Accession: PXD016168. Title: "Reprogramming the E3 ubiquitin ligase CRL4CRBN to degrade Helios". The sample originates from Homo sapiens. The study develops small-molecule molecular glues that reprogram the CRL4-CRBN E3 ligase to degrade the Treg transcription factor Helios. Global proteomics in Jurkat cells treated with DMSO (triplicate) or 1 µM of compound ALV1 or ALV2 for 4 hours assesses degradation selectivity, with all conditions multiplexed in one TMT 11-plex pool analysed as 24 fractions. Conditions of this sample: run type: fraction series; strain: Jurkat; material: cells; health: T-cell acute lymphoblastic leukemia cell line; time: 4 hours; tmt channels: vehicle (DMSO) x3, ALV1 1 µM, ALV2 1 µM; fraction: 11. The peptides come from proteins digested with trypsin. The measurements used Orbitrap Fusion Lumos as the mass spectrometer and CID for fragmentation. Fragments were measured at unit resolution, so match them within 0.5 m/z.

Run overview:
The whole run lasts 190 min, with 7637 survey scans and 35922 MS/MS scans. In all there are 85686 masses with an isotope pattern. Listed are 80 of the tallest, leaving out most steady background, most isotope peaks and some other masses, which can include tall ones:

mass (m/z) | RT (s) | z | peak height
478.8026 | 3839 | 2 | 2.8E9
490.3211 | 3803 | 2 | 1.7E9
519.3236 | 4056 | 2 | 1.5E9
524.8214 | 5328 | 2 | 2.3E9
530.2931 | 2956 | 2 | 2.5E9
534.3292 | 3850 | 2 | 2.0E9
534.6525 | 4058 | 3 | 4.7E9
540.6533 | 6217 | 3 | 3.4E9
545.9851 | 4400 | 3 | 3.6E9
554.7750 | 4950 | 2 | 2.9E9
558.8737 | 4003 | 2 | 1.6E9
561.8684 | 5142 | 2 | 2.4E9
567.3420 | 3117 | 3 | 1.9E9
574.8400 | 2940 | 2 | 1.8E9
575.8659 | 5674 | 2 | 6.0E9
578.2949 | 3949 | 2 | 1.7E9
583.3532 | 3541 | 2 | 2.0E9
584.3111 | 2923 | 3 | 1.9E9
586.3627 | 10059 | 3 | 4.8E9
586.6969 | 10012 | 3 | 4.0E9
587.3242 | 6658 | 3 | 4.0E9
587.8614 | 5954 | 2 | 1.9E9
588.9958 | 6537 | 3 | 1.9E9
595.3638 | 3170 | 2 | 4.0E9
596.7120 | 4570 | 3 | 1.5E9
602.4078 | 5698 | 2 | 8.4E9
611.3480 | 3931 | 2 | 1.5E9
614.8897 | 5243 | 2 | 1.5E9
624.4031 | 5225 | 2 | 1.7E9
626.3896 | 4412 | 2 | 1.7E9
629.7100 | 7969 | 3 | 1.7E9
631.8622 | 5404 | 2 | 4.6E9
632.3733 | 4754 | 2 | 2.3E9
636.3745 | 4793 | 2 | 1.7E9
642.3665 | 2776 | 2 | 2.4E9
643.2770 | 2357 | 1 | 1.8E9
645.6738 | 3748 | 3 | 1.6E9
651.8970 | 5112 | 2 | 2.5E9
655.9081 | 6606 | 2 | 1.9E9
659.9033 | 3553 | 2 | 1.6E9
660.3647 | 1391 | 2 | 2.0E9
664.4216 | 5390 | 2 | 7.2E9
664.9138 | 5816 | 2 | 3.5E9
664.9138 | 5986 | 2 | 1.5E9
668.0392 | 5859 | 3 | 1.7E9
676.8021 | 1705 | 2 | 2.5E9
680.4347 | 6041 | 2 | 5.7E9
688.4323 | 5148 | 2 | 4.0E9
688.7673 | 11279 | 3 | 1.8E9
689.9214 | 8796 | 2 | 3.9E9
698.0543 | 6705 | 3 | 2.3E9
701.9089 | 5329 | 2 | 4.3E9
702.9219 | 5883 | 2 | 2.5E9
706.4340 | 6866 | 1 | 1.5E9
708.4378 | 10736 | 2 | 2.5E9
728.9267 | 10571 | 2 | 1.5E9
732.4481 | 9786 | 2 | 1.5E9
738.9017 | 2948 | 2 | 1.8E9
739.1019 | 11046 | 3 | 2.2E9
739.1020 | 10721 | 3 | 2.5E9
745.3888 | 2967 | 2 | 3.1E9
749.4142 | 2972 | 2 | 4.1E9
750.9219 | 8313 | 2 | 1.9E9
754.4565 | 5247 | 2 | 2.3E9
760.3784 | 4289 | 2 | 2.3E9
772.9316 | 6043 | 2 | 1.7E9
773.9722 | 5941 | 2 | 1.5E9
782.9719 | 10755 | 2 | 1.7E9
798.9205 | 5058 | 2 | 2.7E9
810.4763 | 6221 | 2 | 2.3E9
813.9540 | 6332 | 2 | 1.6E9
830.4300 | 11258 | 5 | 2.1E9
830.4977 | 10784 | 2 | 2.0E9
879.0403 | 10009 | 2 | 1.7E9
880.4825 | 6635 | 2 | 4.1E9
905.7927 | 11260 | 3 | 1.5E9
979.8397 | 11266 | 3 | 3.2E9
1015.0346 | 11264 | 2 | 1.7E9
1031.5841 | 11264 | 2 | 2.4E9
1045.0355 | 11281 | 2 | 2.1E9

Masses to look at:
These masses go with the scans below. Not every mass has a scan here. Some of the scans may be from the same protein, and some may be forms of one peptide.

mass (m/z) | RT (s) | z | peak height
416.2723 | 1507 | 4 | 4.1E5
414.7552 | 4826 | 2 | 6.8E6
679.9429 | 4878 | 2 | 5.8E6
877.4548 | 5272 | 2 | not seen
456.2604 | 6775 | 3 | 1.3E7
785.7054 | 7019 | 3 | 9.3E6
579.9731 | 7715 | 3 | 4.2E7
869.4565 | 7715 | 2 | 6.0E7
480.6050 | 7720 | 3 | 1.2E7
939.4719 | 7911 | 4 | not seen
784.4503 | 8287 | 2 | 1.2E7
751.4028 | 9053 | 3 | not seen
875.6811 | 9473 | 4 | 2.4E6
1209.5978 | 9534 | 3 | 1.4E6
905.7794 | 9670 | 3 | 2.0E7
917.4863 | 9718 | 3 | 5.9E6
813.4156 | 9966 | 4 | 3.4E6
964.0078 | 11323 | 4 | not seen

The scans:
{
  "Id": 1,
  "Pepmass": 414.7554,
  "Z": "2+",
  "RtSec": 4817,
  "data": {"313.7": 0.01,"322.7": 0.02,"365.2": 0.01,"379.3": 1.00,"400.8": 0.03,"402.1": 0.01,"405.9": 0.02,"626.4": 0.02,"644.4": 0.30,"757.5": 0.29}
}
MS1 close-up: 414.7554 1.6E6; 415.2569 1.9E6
Candidate sequences: no reliable match

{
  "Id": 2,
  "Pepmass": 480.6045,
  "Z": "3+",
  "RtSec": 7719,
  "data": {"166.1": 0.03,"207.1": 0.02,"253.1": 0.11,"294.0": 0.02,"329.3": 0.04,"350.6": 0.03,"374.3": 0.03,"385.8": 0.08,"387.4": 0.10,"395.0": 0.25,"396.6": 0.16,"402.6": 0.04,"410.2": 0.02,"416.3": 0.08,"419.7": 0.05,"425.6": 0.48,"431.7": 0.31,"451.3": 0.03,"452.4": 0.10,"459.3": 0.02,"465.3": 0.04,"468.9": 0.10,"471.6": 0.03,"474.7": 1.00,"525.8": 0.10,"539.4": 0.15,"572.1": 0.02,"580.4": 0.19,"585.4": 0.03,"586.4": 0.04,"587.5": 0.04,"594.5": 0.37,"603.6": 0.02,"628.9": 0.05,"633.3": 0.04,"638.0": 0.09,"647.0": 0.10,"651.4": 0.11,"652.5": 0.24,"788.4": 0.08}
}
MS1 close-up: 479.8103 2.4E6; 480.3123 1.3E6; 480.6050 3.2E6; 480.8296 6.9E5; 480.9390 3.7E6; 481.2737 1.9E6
Candidate sequences: {"(+229.16)-VPLLHNFHSF": 0.99}
Source protein: Squalene synthase (FDFT1, P37268)
Fragment ions: 166.1 -> y1+; 253.1 -> y2+; 651.4 -> y5+; 788.4 -> y6+; 395.0 -> y6++; 451.3 -> y7++; 329.3 -> b1+; 539.4 -> b3+; 652.5 -> b4+; 452.4 -> b6++; 525.8 -> b7++; 594.5 -> b8++; 396.6 -> b8+++; 638.0 -> b9++; 425.6 -> b9+++; 633.3 -> y5-H2O+; 385.8 -> y6-H2O++; 585.4 -> b8-H2O++; 628.9 -> b9-H2O++; 474.7 -> prec-H2O+++

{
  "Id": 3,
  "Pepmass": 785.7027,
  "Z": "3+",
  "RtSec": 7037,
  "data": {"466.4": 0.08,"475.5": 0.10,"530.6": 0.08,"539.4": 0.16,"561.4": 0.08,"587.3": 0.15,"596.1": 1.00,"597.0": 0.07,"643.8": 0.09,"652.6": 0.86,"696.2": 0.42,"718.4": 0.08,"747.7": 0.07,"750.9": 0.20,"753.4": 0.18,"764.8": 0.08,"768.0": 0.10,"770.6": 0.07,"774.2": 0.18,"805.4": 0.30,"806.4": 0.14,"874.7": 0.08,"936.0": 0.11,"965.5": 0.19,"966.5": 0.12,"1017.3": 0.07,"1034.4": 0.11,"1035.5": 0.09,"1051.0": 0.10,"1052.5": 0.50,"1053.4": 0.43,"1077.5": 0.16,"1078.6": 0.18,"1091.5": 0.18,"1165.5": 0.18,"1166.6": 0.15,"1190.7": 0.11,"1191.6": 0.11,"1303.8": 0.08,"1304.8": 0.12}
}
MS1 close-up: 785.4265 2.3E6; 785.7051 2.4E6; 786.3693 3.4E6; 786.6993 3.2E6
Candidate sequences: {"(+229.16)-MTVDESGQLISC(+57.02)SMDD(-18.01)TVR": 0.15, "(+229.16)-MTVDESGQLISC(+57.02)SMD(-18.01)DTVR": 0.15, "(+229.16)-MTVDESGQLISC(+57.02)SMDDT(-18.01)VR": 0.10}
The fragments leave the site open.
Source protein: WD repeat-containing protein 1 (WDR1, O75083), if the peptide is right
Fragment ions (first sequence): 587.3 -> y5+; 718.4 -> y6+; 965.5 -> y8+; 1052.5 -> y9+; 1165.5 -> y10+; 561.4 -> b3+; 475.5 -> b7++; 1077.5 -> b8+; 539.4 -> b8++; 1190.7 -> b9+; 596.1 -> b9++; 1303.8 -> b10+; 652.6 -> b10++; 696.2 -> b11++; 1034.4 -> y9-H2O+; 805.4 -> y7+ or b5+; 966.5 -> y8+ iso1; 1035.5 -> y9-H2O+ iso1; 1166.6 -> y10+ iso1

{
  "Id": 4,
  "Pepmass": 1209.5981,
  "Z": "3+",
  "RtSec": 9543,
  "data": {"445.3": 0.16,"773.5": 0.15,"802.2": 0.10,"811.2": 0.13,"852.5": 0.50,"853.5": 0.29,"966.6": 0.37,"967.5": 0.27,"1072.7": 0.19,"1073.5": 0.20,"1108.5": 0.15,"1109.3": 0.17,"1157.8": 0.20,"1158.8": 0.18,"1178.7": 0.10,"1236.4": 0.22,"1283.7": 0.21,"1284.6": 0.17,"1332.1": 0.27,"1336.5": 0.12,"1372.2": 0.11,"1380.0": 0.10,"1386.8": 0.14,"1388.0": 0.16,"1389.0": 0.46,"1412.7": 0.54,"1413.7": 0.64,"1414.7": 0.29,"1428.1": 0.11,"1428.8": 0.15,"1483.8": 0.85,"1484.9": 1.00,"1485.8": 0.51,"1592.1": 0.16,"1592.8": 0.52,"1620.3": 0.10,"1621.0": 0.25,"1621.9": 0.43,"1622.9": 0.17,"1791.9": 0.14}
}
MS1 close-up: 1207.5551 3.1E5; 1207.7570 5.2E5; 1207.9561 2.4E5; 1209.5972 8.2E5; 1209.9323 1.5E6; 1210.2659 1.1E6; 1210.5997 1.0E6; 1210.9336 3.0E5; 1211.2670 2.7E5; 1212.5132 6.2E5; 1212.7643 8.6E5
Candidate sequences: {"(+229.16)-C(+57.02)FSIDNPGYEPEVVAVHPGGDTVAIGGVDGNVR": 0.90}
Source protein: WD repeat-containing protein 1 (WDR1, O75083)
Fragment ions: 445.3 -> y4+; 773.5 -> y8+; 1157.8 -> y12+; 1386.8 -> y15+; 1483.8 -> y16+; 1621.0 -> y17+; 811.2 -> y17++; 1108.5 -> y23++; 852.5 -> b5+; 966.6 -> b6+; 1283.7 -> b9+; 1412.7 -> b10+; 1072.7 -> b17++; 1428.1 -> b25++; 1484.9 -> b27++; 1592.1 -> b29++; 1620.3 -> b30++; 1621.9 -> b12-NH3+; 853.5 -> b5+ iso1; 967.5 -> b6+ iso1; 1284.6 -> b9+ iso1; 1622.9 -> b12-NH3+ iso1

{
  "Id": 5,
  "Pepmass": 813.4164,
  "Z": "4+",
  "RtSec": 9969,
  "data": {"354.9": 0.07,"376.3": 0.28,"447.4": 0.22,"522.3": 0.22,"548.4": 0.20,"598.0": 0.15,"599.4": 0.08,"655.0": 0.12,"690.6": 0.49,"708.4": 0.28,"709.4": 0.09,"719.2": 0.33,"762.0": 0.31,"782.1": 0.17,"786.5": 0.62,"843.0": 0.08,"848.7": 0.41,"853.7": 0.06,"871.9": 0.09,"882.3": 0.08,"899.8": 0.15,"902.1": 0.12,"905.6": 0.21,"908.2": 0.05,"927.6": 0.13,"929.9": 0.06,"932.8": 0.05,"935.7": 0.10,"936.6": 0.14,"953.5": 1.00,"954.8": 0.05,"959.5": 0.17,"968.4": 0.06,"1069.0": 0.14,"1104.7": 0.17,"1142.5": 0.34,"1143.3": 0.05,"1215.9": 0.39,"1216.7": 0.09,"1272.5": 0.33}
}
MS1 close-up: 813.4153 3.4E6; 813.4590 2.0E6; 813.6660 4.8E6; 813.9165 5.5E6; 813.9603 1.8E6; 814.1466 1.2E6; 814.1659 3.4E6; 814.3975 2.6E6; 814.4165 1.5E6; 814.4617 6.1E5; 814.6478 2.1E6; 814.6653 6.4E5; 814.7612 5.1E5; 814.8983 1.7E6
Candidate sequences: {"(+229.16)-HTGPGILSMANAGPNTN(+0.98)GSQFFIC(+57.02)TAK(+229.16)": 0.80, "(+229.16)-HTGPGILSMANAGPN(+0.98)TNGSQFFIC(+57.02)TAK(+229.16)": 0.15}
The fragments leave the site open.
Source protein: Peptidyl-prolyl cis-trans isomerase A (PPIA, P62937)
Fragment ions (first sequence): 376.3 -> y1+; 447.4 -> y2+; 548.4 -> y3+; 708.4 -> y4+; 354.9 -> y4++; 908.2 -> y14++; 936.6 -> y15++; 905.6 -> b7+; 598.0 -> b10++; 655.0 -> b11++; 690.6 -> b12++; 719.2 -> b13++; 932.8 -> b17++; 1069.0 -> b20++; 1142.5 -> b21++; 1215.9 -> b22++; 1272.5 -> b23++; 927.6 -> y15-H2O++; 709.4 -> y4+ iso1

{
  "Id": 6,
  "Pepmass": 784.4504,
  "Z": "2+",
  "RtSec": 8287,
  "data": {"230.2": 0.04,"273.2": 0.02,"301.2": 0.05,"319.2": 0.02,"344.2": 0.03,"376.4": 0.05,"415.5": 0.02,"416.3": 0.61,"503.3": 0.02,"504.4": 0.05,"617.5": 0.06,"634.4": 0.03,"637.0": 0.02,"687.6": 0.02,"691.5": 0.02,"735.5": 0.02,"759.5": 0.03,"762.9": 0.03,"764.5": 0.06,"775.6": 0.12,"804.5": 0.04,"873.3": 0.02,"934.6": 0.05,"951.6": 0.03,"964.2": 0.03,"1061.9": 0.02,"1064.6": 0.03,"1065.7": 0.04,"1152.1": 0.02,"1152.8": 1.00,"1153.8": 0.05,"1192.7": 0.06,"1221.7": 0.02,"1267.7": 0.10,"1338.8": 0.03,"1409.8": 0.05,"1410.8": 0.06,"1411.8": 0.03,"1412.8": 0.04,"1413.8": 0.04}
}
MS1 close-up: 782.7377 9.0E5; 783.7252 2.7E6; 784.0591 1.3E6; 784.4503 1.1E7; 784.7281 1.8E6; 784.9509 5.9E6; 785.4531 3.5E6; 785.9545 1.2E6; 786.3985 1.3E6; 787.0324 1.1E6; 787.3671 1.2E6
Candidate sequences: {"(+229.16)-AN(+0.98)SMGLFLQK(+229.16)": 0.95}
Source protein: Squalene synthase (FDFT1, P37268)
Fragment ions: 376.4 -> y1+; 504.4 -> y2+; 617.5 -> y3+; 764.5 -> y4+; 1065.7 -> y7+; 1152.8 -> y8+; 1267.7 -> y9+; 301.2 -> b1+; 416.3 -> b2+; 503.3 -> b3+; 634.4 -> b4+; 691.5 -> b5+; 804.5 -> b6+; 951.6 -> b7+; 1064.6 -> b8+; 1192.7 -> b9+; 273.2 -> a1+; 775.6 -> prec-H2O++; 1153.8 -> y8+ iso1

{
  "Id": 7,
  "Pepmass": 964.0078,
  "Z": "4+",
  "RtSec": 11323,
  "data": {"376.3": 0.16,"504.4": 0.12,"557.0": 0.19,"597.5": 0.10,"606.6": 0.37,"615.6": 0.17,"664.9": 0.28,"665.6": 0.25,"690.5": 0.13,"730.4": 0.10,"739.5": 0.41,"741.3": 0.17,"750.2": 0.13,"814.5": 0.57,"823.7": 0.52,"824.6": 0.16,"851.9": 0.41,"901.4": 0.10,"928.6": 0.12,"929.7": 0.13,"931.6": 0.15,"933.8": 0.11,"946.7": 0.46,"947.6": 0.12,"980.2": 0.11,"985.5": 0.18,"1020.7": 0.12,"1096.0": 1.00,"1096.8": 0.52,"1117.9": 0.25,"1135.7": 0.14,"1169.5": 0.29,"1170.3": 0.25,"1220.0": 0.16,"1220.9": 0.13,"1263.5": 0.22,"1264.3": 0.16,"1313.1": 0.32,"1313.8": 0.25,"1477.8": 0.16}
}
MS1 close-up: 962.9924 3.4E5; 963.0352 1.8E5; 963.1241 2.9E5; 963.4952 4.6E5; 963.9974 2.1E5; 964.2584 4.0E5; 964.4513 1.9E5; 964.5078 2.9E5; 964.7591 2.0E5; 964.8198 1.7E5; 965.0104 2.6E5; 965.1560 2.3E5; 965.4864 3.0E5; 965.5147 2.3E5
Candidate sequences: {"(+229.16)-IWDVSVNSVVSTFPMGSTVLDQQLGC(+57.02)LWQK(+229.16)": 0.90}
Source protein: WD repeat-containing protein 1 (WDR1, O75083)
Fragment ions: 376.3 -> y1+; 504.4 -> y2+; 690.5 -> y3+; 1020.7 -> y6+; 1096.0 -> y17++; 1169.5 -> y18++; 1220.0 -> y19++; 1263.5 -> y20++; 1313.1 -> y21++; 929.7 -> b6+; 664.9 -> b10++; 946.7 -> b15++

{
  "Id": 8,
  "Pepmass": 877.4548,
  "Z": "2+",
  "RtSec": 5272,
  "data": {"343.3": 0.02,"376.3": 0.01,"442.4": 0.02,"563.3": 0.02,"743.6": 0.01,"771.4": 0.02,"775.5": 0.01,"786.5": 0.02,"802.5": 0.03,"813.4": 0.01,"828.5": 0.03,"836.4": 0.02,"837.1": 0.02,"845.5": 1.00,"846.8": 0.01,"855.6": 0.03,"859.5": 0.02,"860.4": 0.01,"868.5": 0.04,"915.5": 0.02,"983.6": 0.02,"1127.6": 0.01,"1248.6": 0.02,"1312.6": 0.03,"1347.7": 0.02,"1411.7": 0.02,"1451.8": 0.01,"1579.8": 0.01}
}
Candidate sequences: {"(+229.16)-LVSQEEM(+15.99)EFIQR": 0.90}
Source protein: Alpha-ketoglutarate dehydrogenase component 4 (KGD4, P82909)
Fragment ions: 563.3 -> y4+; 1312.6 -> y10+; 343.3 -> b1+; 442.4 -> b2+; 786.5 -> b5+; 915.5 -> b6+; 1451.8 -> b10+; 1579.8 -> b11+; 868.5 -> prec-H2O++

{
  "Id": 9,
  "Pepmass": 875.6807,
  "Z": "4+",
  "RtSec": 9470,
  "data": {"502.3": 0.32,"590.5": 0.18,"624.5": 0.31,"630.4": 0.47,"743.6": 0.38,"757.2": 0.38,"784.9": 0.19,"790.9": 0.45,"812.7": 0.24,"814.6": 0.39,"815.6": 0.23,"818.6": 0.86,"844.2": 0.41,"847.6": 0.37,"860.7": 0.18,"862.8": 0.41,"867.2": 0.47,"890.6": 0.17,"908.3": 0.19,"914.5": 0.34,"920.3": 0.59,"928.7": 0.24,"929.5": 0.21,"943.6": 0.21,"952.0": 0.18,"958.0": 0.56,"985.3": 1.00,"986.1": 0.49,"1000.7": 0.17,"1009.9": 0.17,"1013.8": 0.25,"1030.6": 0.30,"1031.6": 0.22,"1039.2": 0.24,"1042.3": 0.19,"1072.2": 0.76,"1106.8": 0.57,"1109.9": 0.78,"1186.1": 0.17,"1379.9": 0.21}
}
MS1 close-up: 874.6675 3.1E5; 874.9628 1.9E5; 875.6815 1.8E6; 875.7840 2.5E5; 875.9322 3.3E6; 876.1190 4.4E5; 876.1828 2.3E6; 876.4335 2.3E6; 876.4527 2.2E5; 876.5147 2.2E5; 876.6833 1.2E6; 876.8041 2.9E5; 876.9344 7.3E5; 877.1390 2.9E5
Candidate sequences: {"(+229.16)-AVLASMDNENMHTPDIGGQGTTSEAIQDVIR": 0.90}
Source protein: Isocitrate dehydrogenase [NAD] subunit gamma, mitochondrial (IDH3G, P51553)
Fragment ions: 502.3 -> y4+; 630.4 -> y5+; 743.6 -> y6+; 814.6 -> y7+; 943.6 -> y8+; 1030.6 -> y9+; 929.5 -> y18++; 928.7 -> b15++; 985.3 -> b16++; 1013.8 -> b17++; 1042.3 -> b18++; 1039.2 -> y20-H2O++; 815.6 -> y7+ iso1

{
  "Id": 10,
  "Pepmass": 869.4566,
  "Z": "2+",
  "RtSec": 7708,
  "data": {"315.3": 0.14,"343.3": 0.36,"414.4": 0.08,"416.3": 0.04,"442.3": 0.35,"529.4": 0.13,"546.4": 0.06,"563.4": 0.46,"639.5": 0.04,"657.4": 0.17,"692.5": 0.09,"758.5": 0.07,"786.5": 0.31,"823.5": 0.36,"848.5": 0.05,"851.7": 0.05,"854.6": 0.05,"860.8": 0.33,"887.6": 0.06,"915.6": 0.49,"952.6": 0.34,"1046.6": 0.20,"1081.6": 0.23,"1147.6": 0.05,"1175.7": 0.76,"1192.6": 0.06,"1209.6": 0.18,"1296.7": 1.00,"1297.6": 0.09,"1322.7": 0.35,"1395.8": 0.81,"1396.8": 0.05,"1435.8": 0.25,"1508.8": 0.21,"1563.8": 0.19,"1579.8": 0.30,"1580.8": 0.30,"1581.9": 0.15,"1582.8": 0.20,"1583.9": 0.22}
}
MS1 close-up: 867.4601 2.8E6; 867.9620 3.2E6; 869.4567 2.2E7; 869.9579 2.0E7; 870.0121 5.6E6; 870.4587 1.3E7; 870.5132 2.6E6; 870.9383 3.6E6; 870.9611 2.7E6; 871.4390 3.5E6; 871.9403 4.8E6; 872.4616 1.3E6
Compared with scan 8, this peptide measures about 16.00 Da lighter. Recurring here: scan 8's b1+, b2+, b5+, b6+ and y4+. Shifted by that mass: that scan's b10+ to 1435.8, b11+ to 1563.8, y10+ to 1296.7.
Candidate sequences: {"(+229.16)-LVSQEEMEFIQR": 0.99}
Source protein: Alpha-ketoglutarate dehydrogenase component 4 (KGD4, P82909)
Fragment ions: 416.3 -> y3+; 563.4 -> y4+; 692.5 -> y5+; 823.5 -> y6+; 952.6 -> y7+; 1081.6 -> y8+; 1209.6 -> y9+; 1296.7 -> y10+; 1395.8 -> y11+; 343.3 -> b1+; 442.3 -> b2+; 529.4 -> b3+; 657.4 -> b4+; 786.5 -> b5+; 915.6 -> b6+; 1046.6 -> b7+; 1175.7 -> b8+; 1322.7 -> b9+; 1435.8 -> b10+; 1563.8 -> b11+; 546.4 -> y4-NH3+; 1192.6 -> y9-NH3+; 639.5 -> b4-H2O+; 315.3 -> a1+; 414.4 -> a2+; 758.5 -> a5+; 887.6 -> a6+; 1147.6 -> a8+; 860.8 -> prec-H2O++; 1297.6 -> y10+ iso1; 1396.8 -> y11+ iso1

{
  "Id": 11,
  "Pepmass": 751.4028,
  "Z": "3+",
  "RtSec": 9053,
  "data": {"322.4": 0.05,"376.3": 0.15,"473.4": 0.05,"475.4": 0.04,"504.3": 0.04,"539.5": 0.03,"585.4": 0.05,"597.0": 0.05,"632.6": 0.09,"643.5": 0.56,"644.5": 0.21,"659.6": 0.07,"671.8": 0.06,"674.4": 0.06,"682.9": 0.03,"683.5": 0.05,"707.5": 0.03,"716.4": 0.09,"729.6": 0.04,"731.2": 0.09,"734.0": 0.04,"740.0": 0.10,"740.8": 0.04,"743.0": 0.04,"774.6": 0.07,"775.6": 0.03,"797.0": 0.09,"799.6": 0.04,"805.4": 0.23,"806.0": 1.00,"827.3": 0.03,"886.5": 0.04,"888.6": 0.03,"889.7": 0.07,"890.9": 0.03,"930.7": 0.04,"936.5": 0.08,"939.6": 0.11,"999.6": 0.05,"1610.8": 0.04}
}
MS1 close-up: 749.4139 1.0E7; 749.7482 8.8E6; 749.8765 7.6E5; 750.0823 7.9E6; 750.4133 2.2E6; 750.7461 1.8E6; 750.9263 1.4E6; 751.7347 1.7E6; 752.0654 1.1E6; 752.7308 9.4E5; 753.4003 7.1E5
Candidate sequences: {"(+229.16)-GQAVTLMM(+15.99)DATNMPAVK(+229.16)": 0.70, "(+229.16)-GQAVTLM(+15.99)MDATNMPAVK(+229.16)": 0.30}
The fragments leave the site open.
Source protein: Squalene synthase (FDFT1, P37268)
Fragment ions (first sequence): 376.3 -> y1+; 475.4 -> y2+; 643.5 -> y4+; 322.4 -> y4++; 774.6 -> y5+; 888.6 -> y6+; 585.4 -> b4+; 799.6 -> b6+; 930.7 -> b7+; 539.5 -> b8++; 597.0 -> b9++; 632.6 -> b10++; 682.9 -> b11++; 740.0 -> b12++; 805.4 -> b13++; 889.7 -> b15++; 731.2 -> b12-H2O++; 644.5 -> y4+ iso1; 775.6 -> y5+ iso1

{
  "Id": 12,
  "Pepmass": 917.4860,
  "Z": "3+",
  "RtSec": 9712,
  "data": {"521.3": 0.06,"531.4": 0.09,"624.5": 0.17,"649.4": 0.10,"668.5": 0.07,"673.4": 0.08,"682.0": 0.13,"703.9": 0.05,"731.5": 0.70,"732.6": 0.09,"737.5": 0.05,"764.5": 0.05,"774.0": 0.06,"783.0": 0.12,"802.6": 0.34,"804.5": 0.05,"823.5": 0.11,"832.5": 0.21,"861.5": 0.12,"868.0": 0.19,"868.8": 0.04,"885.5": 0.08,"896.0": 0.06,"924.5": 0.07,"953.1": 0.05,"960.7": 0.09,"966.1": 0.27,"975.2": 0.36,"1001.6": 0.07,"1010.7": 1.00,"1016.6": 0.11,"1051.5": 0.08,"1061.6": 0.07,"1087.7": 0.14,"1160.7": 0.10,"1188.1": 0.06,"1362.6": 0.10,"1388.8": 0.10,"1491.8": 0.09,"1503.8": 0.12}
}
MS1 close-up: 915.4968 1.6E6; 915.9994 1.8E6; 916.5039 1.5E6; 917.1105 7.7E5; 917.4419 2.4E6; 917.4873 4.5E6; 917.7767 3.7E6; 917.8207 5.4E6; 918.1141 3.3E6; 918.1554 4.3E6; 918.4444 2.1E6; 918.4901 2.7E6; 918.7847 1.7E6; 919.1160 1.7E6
Candidate sequences: {"(+229.16)-GRDDC(+57.02)LLFEAGTVATLAPEEK(+229.16)": 0.99}
Source protein: Synaptojanin-2 (SYNJ2, O15056)
Fragment ions: 731.5 -> y4+; 802.6 -> y5+; 1016.6 -> y7+; 1087.7 -> y8+; 673.4 -> b4+; 668.5 -> b9++; 703.9 -> b10++; 783.0 -> b12++; 832.5 -> b13++; 868.0 -> b14++; 975.2 -> b16++; 1010.7 -> b17++; 1188.1 -> b20++; 1388.8 -> b10-H2O+; 774.0 -> b12-H2O++; 823.5 -> b13-H2O++; 966.1 -> b16-H2O++; 1001.6 -> b17-H2O++

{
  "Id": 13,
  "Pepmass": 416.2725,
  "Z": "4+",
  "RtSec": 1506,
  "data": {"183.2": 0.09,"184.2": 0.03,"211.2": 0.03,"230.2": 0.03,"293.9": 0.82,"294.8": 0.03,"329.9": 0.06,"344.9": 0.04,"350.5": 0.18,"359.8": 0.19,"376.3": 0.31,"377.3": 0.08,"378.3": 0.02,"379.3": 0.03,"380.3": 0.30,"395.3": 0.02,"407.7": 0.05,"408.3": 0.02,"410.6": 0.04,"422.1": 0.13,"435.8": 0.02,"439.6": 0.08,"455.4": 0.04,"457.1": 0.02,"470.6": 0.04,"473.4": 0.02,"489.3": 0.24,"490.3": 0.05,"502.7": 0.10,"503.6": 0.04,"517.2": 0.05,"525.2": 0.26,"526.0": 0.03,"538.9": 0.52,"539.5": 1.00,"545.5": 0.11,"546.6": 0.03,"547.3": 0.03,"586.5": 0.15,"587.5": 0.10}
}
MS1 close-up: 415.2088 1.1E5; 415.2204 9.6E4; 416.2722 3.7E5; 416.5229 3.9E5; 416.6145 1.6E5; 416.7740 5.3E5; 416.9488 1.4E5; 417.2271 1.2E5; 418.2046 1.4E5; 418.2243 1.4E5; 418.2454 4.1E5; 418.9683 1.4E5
Candidate sequences: {"(+229.16)-AK(+229.16)PSPHPIK(+229.16)": 0.99}
Source protein: MYND-type zinc finger-containing chromatin reader ZMYND8 (ZMYND8, Q9ULU4)
Fragment ions: 376.3 -> y1+; 489.3 -> y2+; 586.5 -> y3+; 293.9 -> y3++; 502.7 -> y7++; 422.1 -> b4++; 538.9 -> b6++; 359.8 -> b6+++; 377.3 -> y1+ iso1; 490.3 -> y2+ iso1

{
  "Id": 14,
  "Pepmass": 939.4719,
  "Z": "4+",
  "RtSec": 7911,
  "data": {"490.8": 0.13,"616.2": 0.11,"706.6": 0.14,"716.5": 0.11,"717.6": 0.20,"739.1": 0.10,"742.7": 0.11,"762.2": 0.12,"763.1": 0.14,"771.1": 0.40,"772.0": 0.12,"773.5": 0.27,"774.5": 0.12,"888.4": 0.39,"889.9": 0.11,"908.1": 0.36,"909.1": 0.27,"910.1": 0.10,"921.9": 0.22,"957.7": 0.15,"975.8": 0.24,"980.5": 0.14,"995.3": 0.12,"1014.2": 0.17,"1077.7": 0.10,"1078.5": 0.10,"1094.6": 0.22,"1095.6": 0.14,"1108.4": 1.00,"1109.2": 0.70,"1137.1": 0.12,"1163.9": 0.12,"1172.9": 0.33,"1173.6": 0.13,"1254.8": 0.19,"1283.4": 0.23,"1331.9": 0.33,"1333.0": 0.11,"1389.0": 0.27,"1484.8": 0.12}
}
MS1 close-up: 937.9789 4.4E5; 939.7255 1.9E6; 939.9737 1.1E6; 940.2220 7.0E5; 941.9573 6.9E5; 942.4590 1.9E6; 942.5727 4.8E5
Candidate sequences: {"(+229.16)-KC(+57.02)FSIDNPGYEPEVVAVHPGGDTVAIGGVDGNVR": 0.45, "K(+229.16)C(+57.02)FSIDNPGYEPEVVAVHPGGDTVAIGGVDGNVR": 0.40}
The fragments leave the site open.
Source protein: WD repeat-containing protein 1 (WDR1, O75083)
Fragment ions (first sequence): 716.5 -> y7+; 773.5 -> y8+; 957.7 -> y10+; 742.7 -> y16++; 995.3 -> y21++; 1108.4 -> y23++; 739.1 -> y23+++; 1172.9 -> y24++; 980.5 -> b6+; 490.8 -> b6++; 1094.6 -> b7+; 706.6 -> b10++; 771.1 -> b11++; 1137.1 -> b18++; 1014.2 -> b27+++; 1077.7 -> b7-NH3+; 1173.6 -> b8-H2O+; 774.5 -> y8+ iso1; 1095.6 -> b7+ iso1

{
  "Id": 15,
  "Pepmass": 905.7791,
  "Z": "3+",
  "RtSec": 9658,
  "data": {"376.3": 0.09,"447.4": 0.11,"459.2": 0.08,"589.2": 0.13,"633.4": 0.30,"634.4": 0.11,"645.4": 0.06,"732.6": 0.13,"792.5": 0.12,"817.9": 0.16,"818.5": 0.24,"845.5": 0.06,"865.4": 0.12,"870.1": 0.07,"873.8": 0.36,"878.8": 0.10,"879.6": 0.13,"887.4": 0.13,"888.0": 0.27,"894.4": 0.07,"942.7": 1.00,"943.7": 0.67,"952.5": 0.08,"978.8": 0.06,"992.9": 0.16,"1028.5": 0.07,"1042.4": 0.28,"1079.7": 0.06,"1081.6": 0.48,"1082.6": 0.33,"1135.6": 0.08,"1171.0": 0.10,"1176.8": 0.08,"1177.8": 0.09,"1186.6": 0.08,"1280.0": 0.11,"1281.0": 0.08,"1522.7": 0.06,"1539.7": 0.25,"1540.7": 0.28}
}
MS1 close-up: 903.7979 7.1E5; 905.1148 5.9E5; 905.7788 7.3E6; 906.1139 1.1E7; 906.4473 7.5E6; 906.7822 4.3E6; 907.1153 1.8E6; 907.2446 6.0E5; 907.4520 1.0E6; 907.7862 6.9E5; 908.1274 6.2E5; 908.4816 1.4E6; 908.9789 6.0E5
Candidate sequences: {"(+229.16)-DNWFC(+57.02)EPC(+57.02)SNPHPLVWAK(+229.16)": 0.99}
Source protein: MYND-type zinc finger-containing chromatin reader ZMYND8 (ZMYND8, Q9ULU4)
Fragment ions: 376.3 -> y1+; 447.4 -> y2+; 633.4 -> y3+; 732.6 -> y4+; 845.5 -> y5+; 942.7 -> y6+; 1079.7 -> y7+; 1176.8 -> y8+; 817.9 -> y12++; 1186.6 -> y17++; 459.2 -> b2+; 645.4 -> b3+; 792.5 -> b4+; 952.5 -> b5+; 1081.6 -> b6+; 1539.7 -> b10+; 887.4 -> b12++; 992.9 -> b14++; 1042.4 -> b15++; 873.8 -> y13-H2O++; 1522.7 -> b10-NH3+; 634.4 -> y3+ iso1; 943.7 -> y6+ iso1; 1082.6 -> b6+ iso1; 1540.7 -> b10+ iso1

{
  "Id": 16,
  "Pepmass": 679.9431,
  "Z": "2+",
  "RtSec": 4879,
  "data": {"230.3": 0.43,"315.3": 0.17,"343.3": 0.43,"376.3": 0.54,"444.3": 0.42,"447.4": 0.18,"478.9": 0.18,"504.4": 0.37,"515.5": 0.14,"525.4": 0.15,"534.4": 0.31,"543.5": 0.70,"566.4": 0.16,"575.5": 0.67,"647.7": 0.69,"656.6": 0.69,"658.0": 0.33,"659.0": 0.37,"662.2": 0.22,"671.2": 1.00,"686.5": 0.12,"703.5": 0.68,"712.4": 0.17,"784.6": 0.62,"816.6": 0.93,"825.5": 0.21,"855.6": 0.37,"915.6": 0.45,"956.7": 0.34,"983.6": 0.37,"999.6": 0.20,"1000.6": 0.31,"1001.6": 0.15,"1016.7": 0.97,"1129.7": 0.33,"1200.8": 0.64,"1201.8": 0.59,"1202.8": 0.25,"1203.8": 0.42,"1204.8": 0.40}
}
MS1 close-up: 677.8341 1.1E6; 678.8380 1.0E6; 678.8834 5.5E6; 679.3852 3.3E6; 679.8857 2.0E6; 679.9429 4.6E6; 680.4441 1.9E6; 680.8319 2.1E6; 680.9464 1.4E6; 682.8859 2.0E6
Candidate sequences: {"(+229.16)-LTVLQAQK(+229.16)": 0.99}
Source protein: Centrosomal protein of 89 kDa (CEP89, Q96ST8)
Fragment ions: 376.3 -> y1+; 504.4 -> y2+; 575.5 -> y3+; 703.5 -> y4+; 816.6 -> y5+; 915.6 -> y6+; 1016.7 -> y7+; 343.3 -> b1+; 444.3 -> b2+; 543.5 -> b3+; 656.6 -> b4+; 784.6 -> b5+; 855.6 -> b6+; 983.6 -> b7+; 686.5 -> y4-NH3+; 999.6 -> y7-NH3+; 525.4 -> b3-H2O+; 315.3 -> a1+; 515.5 -> a3+; 671.2 -> prec-H2O++

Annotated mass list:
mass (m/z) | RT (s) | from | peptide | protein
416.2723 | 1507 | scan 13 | (+229.16)-AK(+229.16)PSPHPIK(+229.16) | ZMYND8
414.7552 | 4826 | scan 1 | unassigned | -
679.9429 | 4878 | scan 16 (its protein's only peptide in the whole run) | (+229.16)-LTVLQAQK(+229.16) | CEP89 (rests on one peptide)
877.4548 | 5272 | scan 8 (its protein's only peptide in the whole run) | (+229.16)-LVSQEEM(+15.99)EFIQR | KGD4 (rests on one peptide)
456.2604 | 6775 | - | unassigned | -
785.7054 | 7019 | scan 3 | (+229.16)-MTVDESGQLISC(+57.02)SMDD(-18.01)TVR (only a guess) | WDR1, if the peptide is right
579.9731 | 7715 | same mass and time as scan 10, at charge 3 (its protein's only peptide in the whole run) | (+229.16)-LVSQEEMEFIQR | KGD4 (rests on one peptide)
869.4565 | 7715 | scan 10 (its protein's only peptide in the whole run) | (+229.16)-LVSQEEMEFIQR | KGD4 (rests on one peptide)
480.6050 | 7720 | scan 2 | (+229.16)-VPLLHNFHSF | FDFT1
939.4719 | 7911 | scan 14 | (+229.16)-KC(+57.02)FSIDNPGYEPEVVAVHPGGDTVAIGGVDGNVR (site uncertain) | WDR1
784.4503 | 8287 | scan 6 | (+229.16)-AN(+0.98)SMGLFLQK(+229.16) | FDFT1
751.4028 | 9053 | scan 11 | (+229.16)-GQAVTLMM(+15.99)DATNMPAVK(+229.16) (site uncertain) | FDFT1
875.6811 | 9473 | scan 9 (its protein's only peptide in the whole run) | (+229.16)-AVLASMDNENMHTPDIGGQGTTSEAIQDVIR | IDH3G (rests on one peptide)
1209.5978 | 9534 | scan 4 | (+229.16)-C(+57.02)FSIDNPGYEPEVVAVHPGGDTVAIGGVDGNVR | WDR1
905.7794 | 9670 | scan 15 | (+229.16)-DNWFC(+57.02)EPC(+57.02)SNPHPLVWAK(+229.16) | ZMYND8
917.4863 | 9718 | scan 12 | (+229.16)-GRDDC(+57.02)LLFEAGTVATLAPEEK(+229.16) | SYNJ2
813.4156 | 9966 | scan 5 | (+229.16)-HTGPGILSMANAGPNTN(+0.98)GSQFFIC(+57.02)TAK(+229.16) (site uncertain) | PPIA
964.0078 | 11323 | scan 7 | (+229.16)-IWDVSVNSVVSTFPMGSTVLDQQLGC(+57.02)LWQK(+229.16) | WDR1

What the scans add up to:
- Scans 2, 6 and 11: 3 peptides of Squalene synthase (FDFT1, P37268). These scans cover residues 94-103, 204-213 and 319-335 of its 417 residues.
- Scans 4, 7 and 14: 3 peptides of WD repeat-containing protein 1 (WDR1, O75083). These scans cover residues 260-289 and 437-470 of its 606 residues. Scan 3 may belong here too.
- Scans 13 and 15: 2 peptides of MYND-type zinc finger-containing chromatin reader ZMYND8 (ZMYND8, Q9ULU4). These scans cover residues 267-284 and 679-687 of its 1186 residues.